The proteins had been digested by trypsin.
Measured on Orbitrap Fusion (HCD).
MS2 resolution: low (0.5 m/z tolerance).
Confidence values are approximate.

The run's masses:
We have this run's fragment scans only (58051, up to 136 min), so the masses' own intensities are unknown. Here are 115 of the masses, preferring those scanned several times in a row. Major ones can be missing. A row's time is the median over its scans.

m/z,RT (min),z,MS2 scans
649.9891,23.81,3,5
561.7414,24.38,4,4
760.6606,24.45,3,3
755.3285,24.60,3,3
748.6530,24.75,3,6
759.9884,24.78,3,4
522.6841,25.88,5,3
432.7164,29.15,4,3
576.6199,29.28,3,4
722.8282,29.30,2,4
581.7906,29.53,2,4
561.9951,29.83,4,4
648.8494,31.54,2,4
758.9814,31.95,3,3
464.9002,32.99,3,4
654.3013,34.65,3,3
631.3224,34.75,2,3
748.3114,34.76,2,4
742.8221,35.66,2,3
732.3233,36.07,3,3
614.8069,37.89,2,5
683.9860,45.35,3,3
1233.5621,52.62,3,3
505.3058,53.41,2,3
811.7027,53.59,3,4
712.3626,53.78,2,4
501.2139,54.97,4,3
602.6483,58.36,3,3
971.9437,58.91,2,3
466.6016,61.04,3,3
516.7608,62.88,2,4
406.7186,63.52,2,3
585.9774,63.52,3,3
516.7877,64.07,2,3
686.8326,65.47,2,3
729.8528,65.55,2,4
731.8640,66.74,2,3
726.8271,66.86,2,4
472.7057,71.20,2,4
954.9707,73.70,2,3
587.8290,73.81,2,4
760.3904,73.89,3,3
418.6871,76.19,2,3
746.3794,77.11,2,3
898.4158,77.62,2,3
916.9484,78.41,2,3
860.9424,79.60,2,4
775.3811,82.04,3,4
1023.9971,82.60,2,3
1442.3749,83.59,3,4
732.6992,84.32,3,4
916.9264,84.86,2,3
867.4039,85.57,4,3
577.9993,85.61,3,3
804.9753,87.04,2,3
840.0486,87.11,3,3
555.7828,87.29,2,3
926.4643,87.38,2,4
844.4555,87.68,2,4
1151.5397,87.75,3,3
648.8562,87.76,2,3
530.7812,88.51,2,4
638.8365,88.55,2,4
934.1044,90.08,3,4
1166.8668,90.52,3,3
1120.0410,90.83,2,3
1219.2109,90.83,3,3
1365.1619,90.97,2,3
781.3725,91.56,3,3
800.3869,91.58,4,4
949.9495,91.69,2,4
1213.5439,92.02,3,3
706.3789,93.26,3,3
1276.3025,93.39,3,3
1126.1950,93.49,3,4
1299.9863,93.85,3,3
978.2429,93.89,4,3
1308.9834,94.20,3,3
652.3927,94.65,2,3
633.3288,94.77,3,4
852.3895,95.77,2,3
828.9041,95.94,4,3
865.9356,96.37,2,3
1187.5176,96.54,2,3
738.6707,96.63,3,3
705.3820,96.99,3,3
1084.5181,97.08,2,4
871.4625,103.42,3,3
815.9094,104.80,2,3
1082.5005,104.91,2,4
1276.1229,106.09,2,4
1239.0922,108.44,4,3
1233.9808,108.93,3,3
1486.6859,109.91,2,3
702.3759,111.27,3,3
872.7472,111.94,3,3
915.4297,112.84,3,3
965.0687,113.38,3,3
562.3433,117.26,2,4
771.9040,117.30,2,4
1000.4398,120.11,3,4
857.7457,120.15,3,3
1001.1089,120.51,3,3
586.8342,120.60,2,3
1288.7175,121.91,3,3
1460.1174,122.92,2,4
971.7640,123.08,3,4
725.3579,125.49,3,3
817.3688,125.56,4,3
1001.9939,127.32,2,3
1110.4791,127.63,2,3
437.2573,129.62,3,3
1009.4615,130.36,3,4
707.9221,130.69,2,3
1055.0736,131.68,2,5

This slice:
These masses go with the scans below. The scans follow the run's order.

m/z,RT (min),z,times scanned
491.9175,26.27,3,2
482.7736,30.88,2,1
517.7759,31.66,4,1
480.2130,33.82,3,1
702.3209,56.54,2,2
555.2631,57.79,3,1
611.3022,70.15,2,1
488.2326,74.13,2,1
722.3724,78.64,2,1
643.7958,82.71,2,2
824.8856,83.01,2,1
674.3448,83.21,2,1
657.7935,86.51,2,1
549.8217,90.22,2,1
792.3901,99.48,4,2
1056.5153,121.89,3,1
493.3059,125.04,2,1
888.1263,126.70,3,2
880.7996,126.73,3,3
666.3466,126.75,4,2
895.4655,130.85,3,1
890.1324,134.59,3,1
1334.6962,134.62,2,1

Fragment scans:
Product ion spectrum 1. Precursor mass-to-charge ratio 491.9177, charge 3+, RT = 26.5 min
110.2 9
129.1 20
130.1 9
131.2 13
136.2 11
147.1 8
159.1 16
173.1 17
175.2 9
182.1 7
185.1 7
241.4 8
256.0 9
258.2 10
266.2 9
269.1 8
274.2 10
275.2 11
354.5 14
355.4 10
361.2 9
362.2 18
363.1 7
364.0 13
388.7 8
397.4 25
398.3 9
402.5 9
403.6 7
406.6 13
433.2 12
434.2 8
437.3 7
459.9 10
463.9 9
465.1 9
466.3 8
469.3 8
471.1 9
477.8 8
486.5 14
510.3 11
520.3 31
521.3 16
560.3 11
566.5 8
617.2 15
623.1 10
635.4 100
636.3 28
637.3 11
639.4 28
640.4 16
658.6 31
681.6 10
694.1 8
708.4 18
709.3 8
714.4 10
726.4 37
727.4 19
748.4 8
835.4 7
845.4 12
Possible identities:
* KHMLESIDSASQK - 0.99
Identified fragments:
* 635.4 = y6
* 726.4 = b6
* 520.3 = y5
* 639.4 = b5
* 636.3 = y6+i
* 727.4 = b6+i
* 708.4 = b6-18
* 362.2 = y3
* 364.0 = b6^2
* 433.2 = y4
* 510.3 = b4
* 275.2 = y2
* 258.2 = y2-17
* 110.2 = imm. H
* 266.2 = b2
* 147.1 = y1
* 709.3 = b6-18+i
* 477.8 = b8^2
* 748.4 = y7
* 835.4 = y8

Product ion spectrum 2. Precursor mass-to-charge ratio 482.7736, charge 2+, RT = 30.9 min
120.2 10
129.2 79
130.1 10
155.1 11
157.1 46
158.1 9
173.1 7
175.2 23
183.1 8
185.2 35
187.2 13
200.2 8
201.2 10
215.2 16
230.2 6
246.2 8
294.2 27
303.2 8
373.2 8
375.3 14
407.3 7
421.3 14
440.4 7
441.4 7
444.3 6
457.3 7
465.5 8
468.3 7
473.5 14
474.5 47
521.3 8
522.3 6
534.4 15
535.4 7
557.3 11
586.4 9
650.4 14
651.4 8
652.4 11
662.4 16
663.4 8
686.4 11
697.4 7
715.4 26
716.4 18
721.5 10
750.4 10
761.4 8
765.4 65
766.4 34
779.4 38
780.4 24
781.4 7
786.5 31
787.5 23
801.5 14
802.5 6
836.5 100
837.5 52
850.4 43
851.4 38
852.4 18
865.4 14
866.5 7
Possible identities:
* KACQIFVR - 0.90
Identified fragments:
* 836.5 = y7
* 765.4 = y6
* 837.5 = y7+i
* 157.1 = y1-18
* 766.4 = y6+i
* 175.2 = y1
* 662.4 = y5
* 534.4 = y4
* 421.3 = y3
* 120.2 = imm. F
* 183.1 = b2-17
* 303.2 = b3
* 663.4 = y5+i
* 200.2 = b2
* 535.4 = y4+i

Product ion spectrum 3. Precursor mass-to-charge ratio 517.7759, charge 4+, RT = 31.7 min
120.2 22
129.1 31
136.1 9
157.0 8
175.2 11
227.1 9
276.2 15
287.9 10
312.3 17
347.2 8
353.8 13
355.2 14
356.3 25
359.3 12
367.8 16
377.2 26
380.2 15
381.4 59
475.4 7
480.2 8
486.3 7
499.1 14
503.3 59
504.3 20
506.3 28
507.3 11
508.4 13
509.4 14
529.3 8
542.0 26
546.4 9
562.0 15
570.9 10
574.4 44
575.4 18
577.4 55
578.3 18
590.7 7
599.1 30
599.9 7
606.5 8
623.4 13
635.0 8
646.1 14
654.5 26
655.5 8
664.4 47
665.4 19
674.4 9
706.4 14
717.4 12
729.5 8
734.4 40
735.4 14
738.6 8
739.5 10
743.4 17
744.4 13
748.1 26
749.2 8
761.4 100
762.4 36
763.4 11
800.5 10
Possible identities:
* KVQFAPEKPGPQPSAETTR - 0.99
Identified fragments:
* 761.4 = y7
* 381.4 = y7^2
* 503.3 = b4
* 577.4 = y5
* 664.4 = y6
* 574.4 = b5
* 762.4 = y7+i
* 506.3 = y4
* 542.0 = b10^2
* 377.2 = y3
* 748.1 = y14^2
* 654.5 = b12^2
* 356.3 = b3
* 120.2 = imm. F
* 504.3 = b4+i
* 665.4 = y6+i
* 575.4 = b5+i
* 578.3 = y5+i
* 743.4 = y7-18
* 276.2 = y2
* 507.3 = y4+i
* 175.2 = y1
* 570.9 = y11^2
* 287.9 = b5^2
* 800.5 = b7
* 546.4 = a5
* 635.0 = y12^2
* 590.7 = b11^2
* 486.3 = b4-17
* 475.4 = a4

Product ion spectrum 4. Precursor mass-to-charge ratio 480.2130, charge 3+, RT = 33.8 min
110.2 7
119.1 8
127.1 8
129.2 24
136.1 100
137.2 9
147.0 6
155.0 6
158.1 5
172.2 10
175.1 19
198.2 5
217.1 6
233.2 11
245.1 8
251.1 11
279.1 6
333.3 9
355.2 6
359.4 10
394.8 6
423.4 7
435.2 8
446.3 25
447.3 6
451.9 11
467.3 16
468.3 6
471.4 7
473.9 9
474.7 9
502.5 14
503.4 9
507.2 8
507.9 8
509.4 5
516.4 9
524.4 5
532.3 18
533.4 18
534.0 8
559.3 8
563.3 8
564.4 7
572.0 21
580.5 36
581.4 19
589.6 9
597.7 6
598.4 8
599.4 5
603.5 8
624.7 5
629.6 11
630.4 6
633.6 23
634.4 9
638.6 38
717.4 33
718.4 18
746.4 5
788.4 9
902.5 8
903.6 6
Possible identities:
* YDEENAHLYER - 0.99
Identified fragments:
* 136.1 = imm. Y
* 638.6 = y10^2
* 580.5 = y4
* 717.4 = y5
* 572.0 = y9-18^2
* 175.1 = y1
* 718.4 = y5+i
* 467.3 = y3
* 451.9 = y7^2
* 251.1 = a2
* 359.4 = y5^2
* 788.4 = y6
* 516.4 = y8^2
* 559.3 = b9-18^2
* 563.3 = y4-17
* 902.5 = y7
* 110.2 = imm. H
* 394.8 = y6^2
* 468.3 = y3+i
* 279.1 = b2

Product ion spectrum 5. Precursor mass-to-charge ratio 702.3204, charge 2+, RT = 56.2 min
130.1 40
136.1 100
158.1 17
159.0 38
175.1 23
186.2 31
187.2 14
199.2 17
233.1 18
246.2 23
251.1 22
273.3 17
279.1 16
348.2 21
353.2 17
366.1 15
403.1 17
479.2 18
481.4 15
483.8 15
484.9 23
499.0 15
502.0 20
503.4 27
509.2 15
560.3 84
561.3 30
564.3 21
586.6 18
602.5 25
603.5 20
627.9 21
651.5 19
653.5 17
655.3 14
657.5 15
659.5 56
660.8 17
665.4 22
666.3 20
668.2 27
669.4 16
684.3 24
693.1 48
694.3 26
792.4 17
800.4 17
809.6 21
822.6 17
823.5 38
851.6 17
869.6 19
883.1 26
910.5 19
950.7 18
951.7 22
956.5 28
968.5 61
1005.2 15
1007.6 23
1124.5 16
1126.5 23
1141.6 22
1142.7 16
Possible identities:
* MISDPVYFM[Oxidation]ER - 0.45
* M[Oxidation]ISDPVYFMER - 0.15
* other - 0.40
The peaks do not settle the modification site.
Identified fragments (best match):
* 136.1 = imm. Y
* 693.1 = precursor-18^2
* 175.1 = y1
* 479.2 = y7^2
* 158.1 = y1-17

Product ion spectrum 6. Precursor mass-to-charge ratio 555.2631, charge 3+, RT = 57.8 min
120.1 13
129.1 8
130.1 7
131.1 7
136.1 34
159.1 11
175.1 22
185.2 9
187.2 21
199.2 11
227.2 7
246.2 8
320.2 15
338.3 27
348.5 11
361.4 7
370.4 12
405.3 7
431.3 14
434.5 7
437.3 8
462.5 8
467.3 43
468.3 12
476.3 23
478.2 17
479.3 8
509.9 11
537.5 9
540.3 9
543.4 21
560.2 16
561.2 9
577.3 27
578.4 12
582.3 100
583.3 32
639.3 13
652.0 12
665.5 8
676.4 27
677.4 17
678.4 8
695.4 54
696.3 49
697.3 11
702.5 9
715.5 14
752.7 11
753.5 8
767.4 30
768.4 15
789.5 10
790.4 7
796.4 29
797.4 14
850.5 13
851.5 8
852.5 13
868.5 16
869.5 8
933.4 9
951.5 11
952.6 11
Possible identities:
* GELHCVGATTLDEYR - 0.90
Identified fragments:
* 582.3 = y4
* 695.4 = y5
* 467.3 = y3
* 136.1 = imm. Y
* 583.3 = y4+i
* 767.4 = b8
* 796.4 = y6
* 338.3 = y2
* 175.1 = y1
* 187.2 = b2
* 868.5 = b9
* 320.2 = y2-18 or b6^2
* 768.4 = b8+i
* 797.4 = y6+i
* 639.3 = b6
* 468.3 = y3+i
* 951.5 = b10-18 or y8-17
* 348.5 = y5^2 or b7^2
* 159.1 = a2
* 540.3 = b5
* 869.5 = b9+i
* 437.3 = b4

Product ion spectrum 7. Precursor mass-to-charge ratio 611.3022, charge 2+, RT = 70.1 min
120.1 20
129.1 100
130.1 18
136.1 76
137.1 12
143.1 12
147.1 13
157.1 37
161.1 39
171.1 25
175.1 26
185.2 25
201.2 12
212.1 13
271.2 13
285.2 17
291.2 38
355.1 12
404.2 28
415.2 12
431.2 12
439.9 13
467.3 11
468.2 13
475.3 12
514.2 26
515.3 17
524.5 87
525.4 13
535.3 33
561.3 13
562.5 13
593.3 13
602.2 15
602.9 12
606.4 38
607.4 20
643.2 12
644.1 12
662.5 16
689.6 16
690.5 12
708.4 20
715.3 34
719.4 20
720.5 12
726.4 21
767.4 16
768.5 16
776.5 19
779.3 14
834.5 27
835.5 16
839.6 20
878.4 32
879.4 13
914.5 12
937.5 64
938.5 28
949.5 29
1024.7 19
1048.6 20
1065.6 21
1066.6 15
Possible identities:
* GVQCDLAMIGSK - 0.90
Identified fragments:
* 129.1 = a2
* 524.5 = y10-18^2
* 937.5 = y9
* 606.4 = y6
* 291.2 = y3
* 157.1 = b2
* 535.3 = y5
* 404.2 = y4
* 938.5 = y9+i
* 834.5 = y8
* 1065.6 = y10
* 607.4 = y6+i
* 719.4 = y7
* 1048.6 = y10-17
* 285.2 = b3
* 835.5 = y8+i
* 1066.6 = y10+i
* 147.1 = y1
* 720.5 = y7+i
* 475.3 = a5
* 914.5 = b9-17

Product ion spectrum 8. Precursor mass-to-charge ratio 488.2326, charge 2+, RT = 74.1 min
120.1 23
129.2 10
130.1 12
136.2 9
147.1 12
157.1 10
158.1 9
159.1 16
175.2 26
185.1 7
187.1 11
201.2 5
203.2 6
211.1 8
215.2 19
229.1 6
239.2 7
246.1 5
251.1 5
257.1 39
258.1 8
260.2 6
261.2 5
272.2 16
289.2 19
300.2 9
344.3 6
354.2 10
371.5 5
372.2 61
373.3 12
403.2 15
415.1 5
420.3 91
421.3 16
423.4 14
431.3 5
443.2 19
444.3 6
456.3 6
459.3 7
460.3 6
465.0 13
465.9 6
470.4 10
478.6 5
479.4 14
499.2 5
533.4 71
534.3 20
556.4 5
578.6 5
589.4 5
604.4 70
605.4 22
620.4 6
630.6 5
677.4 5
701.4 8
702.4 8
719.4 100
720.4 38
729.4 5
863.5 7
Possible identities:
* [Formyl]-EVDAIMNR - 0.85
* other - 0.15
Identified fragments:
* 719.4 = y6
* 420.3 = y3
* 533.4 = y4
* 604.4 = y5
* 372.2 = b3
* 257.1 = b2
* 720.4 = y6+i
* 175.2 = y1
* 605.4 = y5+i
* 534.3 = y4+i
* 289.2 = y2
* 443.2 = b4
* 272.2 = y2-17
* 421.3 = y3+i
* 403.2 = y3-17
* 479.4 = precursor-18^2
* 373.3 = b3+i
* 130.1 = a1
* 157.1 = y1-18
* 354.2 = b3-18
* 158.1 = b1
* 702.4 = y6-17
* 701.4 = y6-18
* 239.2 = b2-18
* 444.3 = b4+i
* 229.1 = a2
* 344.3 = a3
* 556.4 = b5

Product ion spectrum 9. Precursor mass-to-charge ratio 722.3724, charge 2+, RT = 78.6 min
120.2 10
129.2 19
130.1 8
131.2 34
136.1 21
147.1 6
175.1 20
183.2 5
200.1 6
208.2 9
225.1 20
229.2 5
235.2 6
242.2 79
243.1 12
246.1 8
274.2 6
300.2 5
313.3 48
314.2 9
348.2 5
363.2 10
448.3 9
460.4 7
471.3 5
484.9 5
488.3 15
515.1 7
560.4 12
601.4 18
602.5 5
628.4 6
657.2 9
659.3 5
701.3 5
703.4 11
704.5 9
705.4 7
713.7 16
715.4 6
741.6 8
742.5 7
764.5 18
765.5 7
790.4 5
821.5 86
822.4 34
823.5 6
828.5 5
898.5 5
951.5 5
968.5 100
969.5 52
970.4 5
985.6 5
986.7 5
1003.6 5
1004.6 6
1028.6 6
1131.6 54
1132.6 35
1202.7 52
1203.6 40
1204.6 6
Possible identities:
* LQAYFGYLNQAR - 0.99
Identified fragments:
* 968.5 = y8
* 821.5 = y7
* 242.2 = b2
* 1131.6 = y9
* 969.5 = y8+i
* 1202.7 = y10
* 313.3 = b3
* 1203.6 = y10+i
* 1132.6 = y9+i
* 822.4 = y7+i
* 136.1 = imm. Y
* 225.1 = b2-17
* 175.1 = y1
* 601.4 = y5
* 764.5 = y6
* 713.7 = precursor-18^2
* 488.3 = y4
* 120.2 = imm. F
* 448.3 = a4
* 246.1 = y2
* 765.5 = y6+i
* 602.5 = y5+i
* 229.2 = y2-17
* 484.9 = y8^2
* 471.3 = y4-17
* 951.5 = y8-17

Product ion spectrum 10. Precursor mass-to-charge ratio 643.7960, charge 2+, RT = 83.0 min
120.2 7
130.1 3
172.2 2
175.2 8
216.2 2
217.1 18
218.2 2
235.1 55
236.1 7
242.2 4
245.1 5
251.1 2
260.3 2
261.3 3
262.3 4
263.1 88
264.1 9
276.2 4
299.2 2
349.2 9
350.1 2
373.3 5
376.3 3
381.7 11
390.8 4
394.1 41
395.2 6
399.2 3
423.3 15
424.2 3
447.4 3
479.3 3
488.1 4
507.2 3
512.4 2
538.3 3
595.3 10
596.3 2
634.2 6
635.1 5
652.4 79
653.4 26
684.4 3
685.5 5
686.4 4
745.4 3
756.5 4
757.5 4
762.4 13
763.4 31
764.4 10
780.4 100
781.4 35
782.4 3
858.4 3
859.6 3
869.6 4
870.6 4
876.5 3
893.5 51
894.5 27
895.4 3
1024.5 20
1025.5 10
Possible identities:
* DFMIQGGDFTR - 0.99
Identified fragments:
* 780.4 = y7
* 263.1 = b2
* 652.4 = y6
* 235.1 = a2
* 893.5 = y8
* 394.1 = b3
* 781.4 = y7+i
* 763.4 = y7-17
* 894.5 = y8+i
* 653.4 = y6+i
* 1024.5 = y9
* 423.3 = y3
* 762.4 = y7-18
* 381.7 = y7-18^2
* 764.4 = y7-17+i
* 595.3 = y5
* 1025.5 = y9+i
* 175.2 = y1
* 120.2 = imm. F
* 395.2 = b3+i
* 245.1 = b2-18
* 390.8 = y7^2
* 276.2 = y2
* 447.4 = y8^2
* 424.2 = y3+i
* 507.2 = b4
* 376.3 = b3-18
* 479.3 = a4
* 538.3 = y4
* 876.5 = y8-17
* 596.3 = y5+i

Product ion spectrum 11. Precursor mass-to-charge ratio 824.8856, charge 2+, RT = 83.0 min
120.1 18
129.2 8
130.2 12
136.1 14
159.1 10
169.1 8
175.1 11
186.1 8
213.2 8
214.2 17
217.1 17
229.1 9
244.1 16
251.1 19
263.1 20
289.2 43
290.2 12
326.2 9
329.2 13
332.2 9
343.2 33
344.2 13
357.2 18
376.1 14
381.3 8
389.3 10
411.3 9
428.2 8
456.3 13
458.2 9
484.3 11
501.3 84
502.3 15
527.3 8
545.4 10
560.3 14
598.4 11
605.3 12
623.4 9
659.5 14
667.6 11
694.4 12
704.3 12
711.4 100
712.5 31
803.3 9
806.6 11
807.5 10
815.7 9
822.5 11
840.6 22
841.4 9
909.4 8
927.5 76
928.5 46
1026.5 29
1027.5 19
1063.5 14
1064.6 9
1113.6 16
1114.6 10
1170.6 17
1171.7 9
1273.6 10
Possible identities:
* FDICGSVSEPIPDNR - 0.90
Identified fragments:
* 711.4 = y6
* 501.3 = y4
* 927.5 = y8
* 928.5 = y8+i
* 289.2 = y2
* 712.5 = y6+i
* 1026.5 = y9
* 840.6 = y7
* 263.1 = b2
* 1027.5 = y9+i
* 1170.6 = y11
* 1113.6 = y10
* 502.3 = y4+i
* 376.1 = b3
* 704.3 = b7-18
* 605.3 = b6-18
* 484.3 = y4-17
* 822.5 = y7-18
* 175.1 = y1
* 1114.6 = y10+i
* 1273.6 = y12
* 841.4 = y7+i
* 623.4 = b6
* 1171.7 = y11+i
* 909.4 = y8-18

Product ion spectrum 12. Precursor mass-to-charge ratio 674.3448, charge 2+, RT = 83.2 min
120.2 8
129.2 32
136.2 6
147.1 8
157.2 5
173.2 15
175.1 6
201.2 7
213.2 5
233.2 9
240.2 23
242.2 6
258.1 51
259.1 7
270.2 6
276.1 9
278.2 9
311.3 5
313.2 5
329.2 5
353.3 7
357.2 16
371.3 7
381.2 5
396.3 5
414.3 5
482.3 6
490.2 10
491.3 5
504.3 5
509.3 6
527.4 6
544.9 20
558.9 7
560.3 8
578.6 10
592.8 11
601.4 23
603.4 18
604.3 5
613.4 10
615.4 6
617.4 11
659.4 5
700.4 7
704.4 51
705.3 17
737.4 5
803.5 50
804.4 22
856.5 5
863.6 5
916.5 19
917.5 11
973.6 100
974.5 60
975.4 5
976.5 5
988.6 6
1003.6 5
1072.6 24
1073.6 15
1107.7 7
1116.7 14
Possible identities: none found

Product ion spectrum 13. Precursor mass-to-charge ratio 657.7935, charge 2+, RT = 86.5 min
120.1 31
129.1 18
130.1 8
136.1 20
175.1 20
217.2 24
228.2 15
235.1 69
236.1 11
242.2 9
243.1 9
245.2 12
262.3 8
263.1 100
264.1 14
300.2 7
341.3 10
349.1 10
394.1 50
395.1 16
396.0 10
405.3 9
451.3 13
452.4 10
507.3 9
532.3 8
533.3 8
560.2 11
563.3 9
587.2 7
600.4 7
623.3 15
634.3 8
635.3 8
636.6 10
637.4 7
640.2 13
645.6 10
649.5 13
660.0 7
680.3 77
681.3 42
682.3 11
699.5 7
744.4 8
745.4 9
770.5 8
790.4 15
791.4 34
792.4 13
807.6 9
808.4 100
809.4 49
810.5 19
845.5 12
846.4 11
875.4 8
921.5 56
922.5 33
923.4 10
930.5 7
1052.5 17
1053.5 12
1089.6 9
Compared with scan 10, this peptide measures about 27.99 Da heavier. Shared peaks include that scan's b2, b3, b4 and y1. Moved by the same mass: scan 10's y3 to 451.3, y5 to 623.3, y6 to 680.3, y7 to 808.4, y8 to 921.5.
Possible identities:
* DFMIQGGDFT[Formyl]R - 0.85
* other - 0.15
Identified fragments:
* 808.4 = y7
* 263.1 = b2
* 680.3 = y6
* 235.1 = a2
* 921.5 = y8
* 394.1 = b3
* 809.4 = y7+i
* 681.3 = y6+i
* 791.4 = y7-17
* 922.5 = y8+i
* 120.1 = imm. F
* 175.1 = y1
* 1052.5 = y9
* 395.1 = b3+i
* 790.4 = y7-18
* 623.3 = y5
* 451.3 = y3
* 792.4 = y7-17+i
* 245.2 = b2-18
* 1053.5 = y9+i
* 507.3 = b4
* 635.3 = b5
* 600.4 = y10^2

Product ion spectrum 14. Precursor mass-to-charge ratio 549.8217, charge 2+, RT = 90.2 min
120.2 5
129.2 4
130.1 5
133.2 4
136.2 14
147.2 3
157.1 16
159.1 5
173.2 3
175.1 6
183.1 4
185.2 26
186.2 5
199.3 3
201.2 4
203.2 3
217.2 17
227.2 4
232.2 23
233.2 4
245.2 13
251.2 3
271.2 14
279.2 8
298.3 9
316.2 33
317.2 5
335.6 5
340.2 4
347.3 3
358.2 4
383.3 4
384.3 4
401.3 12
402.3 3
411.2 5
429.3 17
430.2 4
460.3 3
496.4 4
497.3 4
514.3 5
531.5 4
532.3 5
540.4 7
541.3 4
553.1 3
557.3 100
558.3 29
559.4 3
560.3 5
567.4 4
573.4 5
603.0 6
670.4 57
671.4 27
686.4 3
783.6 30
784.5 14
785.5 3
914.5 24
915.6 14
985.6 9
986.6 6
Possible identities:
* LAMILPLDGR - 0.99
Identified fragments:
* 557.3 = y5
* 670.4 = y6
* 316.2 = b3
* 783.6 = y7
* 558.3 = y5+i
* 671.4 = y6+i
* 185.2 = b2
* 914.5 = y8
* 232.2 = y2
* 429.3 = b4
* 157.1 = a2 or y1-18
* 915.6 = y8+i
* 784.5 = y7+i
* 401.3 = a4
* 985.6 = y9
* 298.3 = b3-18
* 279.2 = y5^2
* 986.6 = y9+i
* 175.1 = y1
* 430.2 = b4+i
* 347.3 = y3
* 460.3 = y4

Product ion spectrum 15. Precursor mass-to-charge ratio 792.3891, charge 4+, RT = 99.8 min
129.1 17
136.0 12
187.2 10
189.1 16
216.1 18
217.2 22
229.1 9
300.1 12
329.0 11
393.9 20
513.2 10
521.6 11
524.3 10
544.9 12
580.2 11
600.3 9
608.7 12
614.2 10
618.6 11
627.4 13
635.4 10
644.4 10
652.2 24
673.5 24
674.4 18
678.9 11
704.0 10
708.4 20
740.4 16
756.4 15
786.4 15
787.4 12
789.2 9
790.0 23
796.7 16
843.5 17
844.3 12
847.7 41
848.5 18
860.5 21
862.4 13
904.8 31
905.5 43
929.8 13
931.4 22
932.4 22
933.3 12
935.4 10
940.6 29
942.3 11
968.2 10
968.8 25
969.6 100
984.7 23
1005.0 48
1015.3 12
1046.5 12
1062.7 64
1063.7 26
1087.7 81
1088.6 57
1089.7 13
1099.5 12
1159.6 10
Possible identities:
* SEESDKIAALDAGADDYLSKPFGIGELQAR - 0.90
Identified fragments:
* 1087.7 = y10
* 1088.6 = y10+i
* 1005.0 = y19^2
* 847.7 = y15^2
* 904.8 = y16^2
* 940.6 = y17^2
* 673.5 = y6
* 790.0 = y14^2
* 931.4 = b9
* 217.2 = b2
* 860.5 = b8
* 393.9 = y7^2
* 708.4 = y13^2 or y20^3
* 843.5 = y8
* 189.1 = a2
* 786.4 = y7
* 136.0 = imm. Y
* 644.4 = b13^2
* 1159.6 = b11

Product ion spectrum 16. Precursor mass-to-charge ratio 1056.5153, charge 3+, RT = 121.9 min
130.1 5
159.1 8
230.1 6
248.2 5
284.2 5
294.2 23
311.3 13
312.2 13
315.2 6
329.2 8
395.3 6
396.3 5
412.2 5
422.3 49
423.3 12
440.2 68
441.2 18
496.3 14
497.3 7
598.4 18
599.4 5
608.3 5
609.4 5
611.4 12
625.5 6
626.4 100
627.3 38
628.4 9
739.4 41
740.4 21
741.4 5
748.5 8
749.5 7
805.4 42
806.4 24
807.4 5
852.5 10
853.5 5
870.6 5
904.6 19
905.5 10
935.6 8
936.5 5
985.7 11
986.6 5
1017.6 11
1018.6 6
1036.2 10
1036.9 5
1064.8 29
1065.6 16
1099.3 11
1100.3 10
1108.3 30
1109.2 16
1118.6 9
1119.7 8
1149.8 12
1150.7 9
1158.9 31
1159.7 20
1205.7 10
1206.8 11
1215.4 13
Possible identities: unknown

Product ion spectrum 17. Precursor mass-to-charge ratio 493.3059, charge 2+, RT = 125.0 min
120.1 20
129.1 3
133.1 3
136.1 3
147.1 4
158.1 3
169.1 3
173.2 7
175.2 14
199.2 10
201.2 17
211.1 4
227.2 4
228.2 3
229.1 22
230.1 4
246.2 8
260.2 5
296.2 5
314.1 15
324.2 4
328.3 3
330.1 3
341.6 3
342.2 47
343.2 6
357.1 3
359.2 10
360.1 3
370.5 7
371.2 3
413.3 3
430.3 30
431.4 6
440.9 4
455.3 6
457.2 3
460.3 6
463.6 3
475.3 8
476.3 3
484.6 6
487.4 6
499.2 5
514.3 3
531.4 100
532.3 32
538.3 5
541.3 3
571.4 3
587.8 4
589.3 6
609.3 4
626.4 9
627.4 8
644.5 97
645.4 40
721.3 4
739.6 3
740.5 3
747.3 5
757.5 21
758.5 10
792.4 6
Possible identities:
* [Formyl]-SILLTALAR - 0.65
* S[Formyl]ILLTALAR - 0.25
The peaks do not settle the modification site.
Identified fragments (best match):
* 531.4 = y5
* 644.5 = y6
* 342.2 = b3
* 645.4 = y6+i
* 532.3 = y5+i
* 430.3 = y4
* 229.1 = b2
* 757.5 = y7
* 201.2 = a2
* 175.2 = y1
* 758.5 = y7+i
* 359.2 = y3
* 626.4 = y6-18
* 246.2 = y2
* 455.3 = b4
* 431.4 = y4+i
* 538.3 = b5-18
* 211.1 = b2-18
* 609.3 = b6-18
* 324.2 = b3-18
* 739.6 = y7-18
* 413.3 = y4-17
* 360.1 = y3+i
* 158.1 = y1-17

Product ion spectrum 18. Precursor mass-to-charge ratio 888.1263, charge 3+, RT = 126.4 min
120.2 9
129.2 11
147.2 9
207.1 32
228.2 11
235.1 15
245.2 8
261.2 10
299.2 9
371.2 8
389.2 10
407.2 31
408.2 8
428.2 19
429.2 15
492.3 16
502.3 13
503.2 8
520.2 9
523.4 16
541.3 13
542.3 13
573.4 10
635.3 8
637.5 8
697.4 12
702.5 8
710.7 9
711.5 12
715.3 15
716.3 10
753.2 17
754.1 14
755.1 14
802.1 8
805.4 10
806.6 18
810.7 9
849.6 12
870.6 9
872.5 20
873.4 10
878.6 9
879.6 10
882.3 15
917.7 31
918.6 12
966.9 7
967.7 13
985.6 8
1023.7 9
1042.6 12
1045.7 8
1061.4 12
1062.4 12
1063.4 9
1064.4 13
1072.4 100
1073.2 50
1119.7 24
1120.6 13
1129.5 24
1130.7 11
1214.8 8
Possible identities: unassigned

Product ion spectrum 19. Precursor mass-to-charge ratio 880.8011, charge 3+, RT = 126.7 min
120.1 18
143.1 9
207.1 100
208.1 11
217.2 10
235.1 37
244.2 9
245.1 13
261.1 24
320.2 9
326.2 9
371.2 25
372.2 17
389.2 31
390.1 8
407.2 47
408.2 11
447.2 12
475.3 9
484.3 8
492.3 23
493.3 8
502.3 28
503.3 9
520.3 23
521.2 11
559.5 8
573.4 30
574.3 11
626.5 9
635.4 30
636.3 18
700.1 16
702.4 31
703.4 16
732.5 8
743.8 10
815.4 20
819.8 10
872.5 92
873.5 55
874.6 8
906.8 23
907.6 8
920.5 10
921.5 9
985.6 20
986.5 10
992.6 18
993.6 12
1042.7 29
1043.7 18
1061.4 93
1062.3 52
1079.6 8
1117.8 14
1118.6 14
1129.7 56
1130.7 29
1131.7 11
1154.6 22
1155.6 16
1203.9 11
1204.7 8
Possible identities:
* SFGDIPLVHGMPFISGIGIEALQNK - 0.99
Identified fragments:
* 207.1 = a2
* 1061.4 = y20^2
* 872.5 = y8
* 1129.7 = y11
* 873.5 = y8+i
* 407.2 = b4
* 235.1 = b2
* 389.2 = y3
* 702.4 = y6
* 573.4 = y5
* 1130.7 = y11+i
* 1042.7 = y10
* 502.3 = y4
* 371.2 = y3-18
* 261.1 = y2
* 492.3 = a5
* 520.3 = b5
* 906.8 = y17^2
* 1154.6 = b11
* 815.4 = y7
* 985.6 = y9
* 1043.7 = y10+i
* 120.1 = imm. F
* 1155.6 = b11+i
* 703.4 = y6+i
* 700.1 = b13^2
* 1117.8 = y21^2 or b22-18^2
* 574.3 = y5+i
* 408.2 = b4+i
* 1203.9 = y23^2
* 521.2 = b5+i
* 217.2 = b2-18
* 986.5 = y9+i
* 626.5 = b12^2
* 503.3 = y4+i
* 390.1 = y3+i

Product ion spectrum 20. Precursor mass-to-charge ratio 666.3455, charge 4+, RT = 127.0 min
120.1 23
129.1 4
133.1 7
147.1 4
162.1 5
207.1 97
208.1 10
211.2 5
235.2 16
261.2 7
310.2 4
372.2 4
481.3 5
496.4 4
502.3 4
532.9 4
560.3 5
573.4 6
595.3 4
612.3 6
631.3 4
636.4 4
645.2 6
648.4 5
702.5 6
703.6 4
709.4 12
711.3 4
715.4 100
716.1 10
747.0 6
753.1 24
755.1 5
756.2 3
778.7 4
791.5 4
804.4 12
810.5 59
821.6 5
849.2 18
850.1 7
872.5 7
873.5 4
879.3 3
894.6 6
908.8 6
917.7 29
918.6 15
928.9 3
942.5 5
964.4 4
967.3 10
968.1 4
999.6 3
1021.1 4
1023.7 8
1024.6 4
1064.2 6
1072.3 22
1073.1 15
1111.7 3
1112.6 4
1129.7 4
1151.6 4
Against scan 19, this peptide measures about 21.97 Da heavier. Shared peaks include that scan's b2, y2 and y5. Moved by the same mass, divided by the ion's charge: that scan's y8 to 894.6, y11 to 1151.6, y17^2 to 917.7.
Possible identities:
* SFGDIPLVHGMPFISGIGIEALQNK, carrying a sodium ion in place of a proton (+21.982 Da) at an undetermined site - 0.90
Identified fragments:
* 715.4 = y20^3
* 207.1 = a2
* 810.5 = y23^3
* 917.7 = y17^2
* 753.1 = y21^3
* 120.1 = imm. F
* 1072.3 = y20^2 or b21-18^2
* 849.2 = y16^2
* 235.2 = b2
* 709.4 = y20-18^3 or y20-17^3
* 967.3 = y18^2
* 261.2 = y2
* 894.6 = y8
* 573.4 = y5
* 755.1 = y14^2
* 129.1 = y1-18
* 372.2 = y3-17
* 1151.6 = y11
* 147.1 = y1

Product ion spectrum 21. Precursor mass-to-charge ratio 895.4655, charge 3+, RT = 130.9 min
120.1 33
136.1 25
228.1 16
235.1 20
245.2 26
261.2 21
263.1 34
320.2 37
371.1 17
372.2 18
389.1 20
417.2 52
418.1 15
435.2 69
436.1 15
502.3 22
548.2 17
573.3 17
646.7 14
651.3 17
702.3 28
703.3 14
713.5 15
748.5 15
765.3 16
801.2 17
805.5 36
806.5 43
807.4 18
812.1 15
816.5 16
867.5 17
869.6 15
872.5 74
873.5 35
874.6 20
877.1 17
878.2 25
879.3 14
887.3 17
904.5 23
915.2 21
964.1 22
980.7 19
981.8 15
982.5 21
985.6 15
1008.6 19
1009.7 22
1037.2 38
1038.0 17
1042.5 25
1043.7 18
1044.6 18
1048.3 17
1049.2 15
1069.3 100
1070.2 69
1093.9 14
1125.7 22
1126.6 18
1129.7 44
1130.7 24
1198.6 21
Relative to scan 19, the neutral mass is about 43.99 Da heavier. Recurring here: that scan's y3, y4, y5, y6, y8, y9, y10 and y11. Moved by the same mass: that scan's b11 to 1198.6.
Possible identities:
* [Formyl]-SFGDIPLVHGM[Oxidation]PFISGIGIEALQNK - 0.65
* S[Formyl]FGDIPLVHGM[Oxidation]PFISGIGIEALQNK - 0.20
* other - 0.15
The peaks do not settle the modification site.
Identified fragments (best match):
* 1069.3 = y20^2
* 872.5 = y8
* 435.2 = b4
* 417.2 = b4-18
* 1129.7 = y11
* 320.2 = b3
* 873.5 = y8+i
* 263.1 = b2
* 120.1 = imm. F
* 702.3 = y6
* 245.2 = b2-18
* 1042.5 = y10
* 1130.7 = y11+i
* 964.1 = y18^2
* 1125.7 = y21^2
* 502.3 = y4
* 1198.6 = b11
* 261.2 = y2
* 389.1 = y3
* 235.1 = a2
* 372.2 = y3-17
* 1043.7 = y10+i
* 573.3 = y5
* 548.2 = b5
* 436.1 = b4+i
* 985.6 = y9
* 418.1 = b4-18+i
* 703.3 = y6+i

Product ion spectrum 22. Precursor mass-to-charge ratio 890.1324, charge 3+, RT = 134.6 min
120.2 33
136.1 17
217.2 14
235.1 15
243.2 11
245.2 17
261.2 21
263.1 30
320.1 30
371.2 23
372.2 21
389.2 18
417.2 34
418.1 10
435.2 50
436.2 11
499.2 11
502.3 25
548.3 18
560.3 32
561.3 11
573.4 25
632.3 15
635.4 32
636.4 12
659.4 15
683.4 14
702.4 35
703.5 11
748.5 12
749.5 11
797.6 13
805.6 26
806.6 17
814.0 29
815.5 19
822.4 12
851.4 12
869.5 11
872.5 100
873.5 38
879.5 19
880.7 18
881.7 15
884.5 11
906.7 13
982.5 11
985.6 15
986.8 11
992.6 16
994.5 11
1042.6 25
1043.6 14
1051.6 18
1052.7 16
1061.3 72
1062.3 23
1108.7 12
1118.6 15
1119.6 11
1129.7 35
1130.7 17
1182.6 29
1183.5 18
Compared with scan 19, the neutral mass is about 27.99 Da heavier. The peaks in common include scan 19's y6, y7, y8, y9, y10, y11, y17^2 and y20^2. Shifted by that mass: scan 19's b2 to 263.1, b4 to 435.2, b5 to 548.3, b11 to 1182.6.
Possible identities:
* [Formyl]-SFGDIPLVHGMPFISGIGIEALQNK - 0.65
* S[Formyl]FGDIPLVHGMPFISGIGIEALQNK - 0.20
* other - 0.15
The peaks do not settle the modification site.
Identified fragments (best match):
* 872.5 = y8
* 1061.3 = y20^2
* 435.2 = b4
* 873.5 = y8+i
* 702.4 = y6
* 1129.7 = y11
* 417.2 = b4-18
* 120.2 = imm. F
* 263.1 = b2
* 320.1 = b3
* 1182.6 = b11
* 814.0 = b15^2
* 502.3 = y4
* 573.4 = y5
* 1042.6 = y10
* 371.2 = y3-18
* 261.2 = y2
* 815.5 = y7
* 548.3 = b5
* 389.2 = y3
* 1183.5 = b11+i
* 1051.6 = b10
* 1130.7 = y11+i
* 245.2 = b2-18
* 985.6 = y9
* 235.1 = a2
* 1043.6 = y10+i
* 906.7 = y17^2
* 986.8 = y9+i
* 436.2 = b4+i
* 994.5 = b9
* 243.2 = y2-18
* 703.5 = y6+i
* 418.1 = b4-18+i

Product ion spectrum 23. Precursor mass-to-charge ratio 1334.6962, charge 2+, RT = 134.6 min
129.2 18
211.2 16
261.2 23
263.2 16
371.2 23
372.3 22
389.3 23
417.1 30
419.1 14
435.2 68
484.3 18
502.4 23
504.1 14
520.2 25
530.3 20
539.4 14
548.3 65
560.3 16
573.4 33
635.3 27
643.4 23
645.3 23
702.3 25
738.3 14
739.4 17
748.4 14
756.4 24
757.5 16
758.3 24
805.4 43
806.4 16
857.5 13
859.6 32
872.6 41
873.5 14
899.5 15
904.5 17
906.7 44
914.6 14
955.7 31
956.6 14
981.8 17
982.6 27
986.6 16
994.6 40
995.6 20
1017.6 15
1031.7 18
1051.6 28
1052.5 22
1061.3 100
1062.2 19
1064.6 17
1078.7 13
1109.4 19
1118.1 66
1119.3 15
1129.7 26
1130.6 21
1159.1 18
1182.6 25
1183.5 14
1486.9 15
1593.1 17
Against scan 19, the neutral mass is about 28.00 Da heavier. Shared peaks include scan 19's y3, y4, y5, y6, y8, y11, y17^2 and y20^2. Moved by the same mass: scan 19's b2 to 263.2, b4 to 435.2, b5 to 548.3, b11 to 1182.6.
Possible identities:
* [Formyl]-SFGDIPLVHGMPFISGIGIEALQNK - 0.65
* S[Formyl]FGDIPLVHGMPFISGIGIEALQNK - 0.20
The peaks do not settle the modification site.
Identified fragments (best match):
* 1061.3 = y20^2
* 435.2 = b4
* 1118.1 = y21^2
* 548.3 = b5
* 906.7 = y17^2
* 872.6 = y8
* 994.6 = b9
* 573.4 = y5
* 417.1 = b4-18
* 1051.6 = b10
* 1129.7 = y11
* 520.2 = a5
* 702.3 = y6
* 1182.6 = b11
* 758.3 = b7
* 389.3 = y3
* 371.2 = y3-18
* 502.4 = y4
* 261.2 = y2
* 645.3 = b6
* 1052.5 = b10+i
* 1130.6 = y11+i
* 530.3 = b5-18
* 995.6 = b9+i
* 484.3 = y4-18
* 129.2 = y1-18
* 263.2 = b2
* 1486.9 = y14
* 873.5 = y8+i
* 1183.5 = b11+i
* 857.5 = b8

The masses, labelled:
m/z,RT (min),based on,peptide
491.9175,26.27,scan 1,KHMLESIDSASQK
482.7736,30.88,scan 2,KACQIFVR
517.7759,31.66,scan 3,KVQFAPEKPGPQPSAETTR
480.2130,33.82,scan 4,YDEENAHLYER
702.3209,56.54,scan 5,MISDPVYFM[Oxidation]ER (only a guess)
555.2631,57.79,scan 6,GELHCVGATTLDEYR
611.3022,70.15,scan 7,GVQCDLAMIGSK
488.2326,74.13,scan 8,[Formyl]-EVDAIMNR
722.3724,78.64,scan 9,LQAYFGYLNQAR
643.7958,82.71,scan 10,DFMIQGGDFTR
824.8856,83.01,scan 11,FDICGSVSEPIPDNR
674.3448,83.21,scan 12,unknown
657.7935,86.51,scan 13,DFMIQGGDFT[Formyl]R
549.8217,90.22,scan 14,LAMILPLDGR
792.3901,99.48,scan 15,SEESDKIAALDAGADDYLSKPFGIGELQAR
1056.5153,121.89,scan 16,unknown
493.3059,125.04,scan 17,[Formyl]-SILLTALAR (site uncertain)
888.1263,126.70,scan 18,unknown
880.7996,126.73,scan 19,SFGDIPLVHGMPFISGIGIEALQNK
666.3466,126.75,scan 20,SFGDIPLVHGMPFISGIGIEALQNK + a sodium ion in place of a proton (+21.982 Da) (site open)
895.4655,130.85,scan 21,[Formyl]-SFGDIPLVHGM[Oxidation]PFISGIGIEALQNK (site uncertain)
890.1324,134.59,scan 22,[Formyl]-SFGDIPLVHGMPFISGIGIEALQNK (site uncertain)
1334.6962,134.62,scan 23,[Formyl]-SFGDIPLVHGMPFISGIGIEALQNK (site uncertain)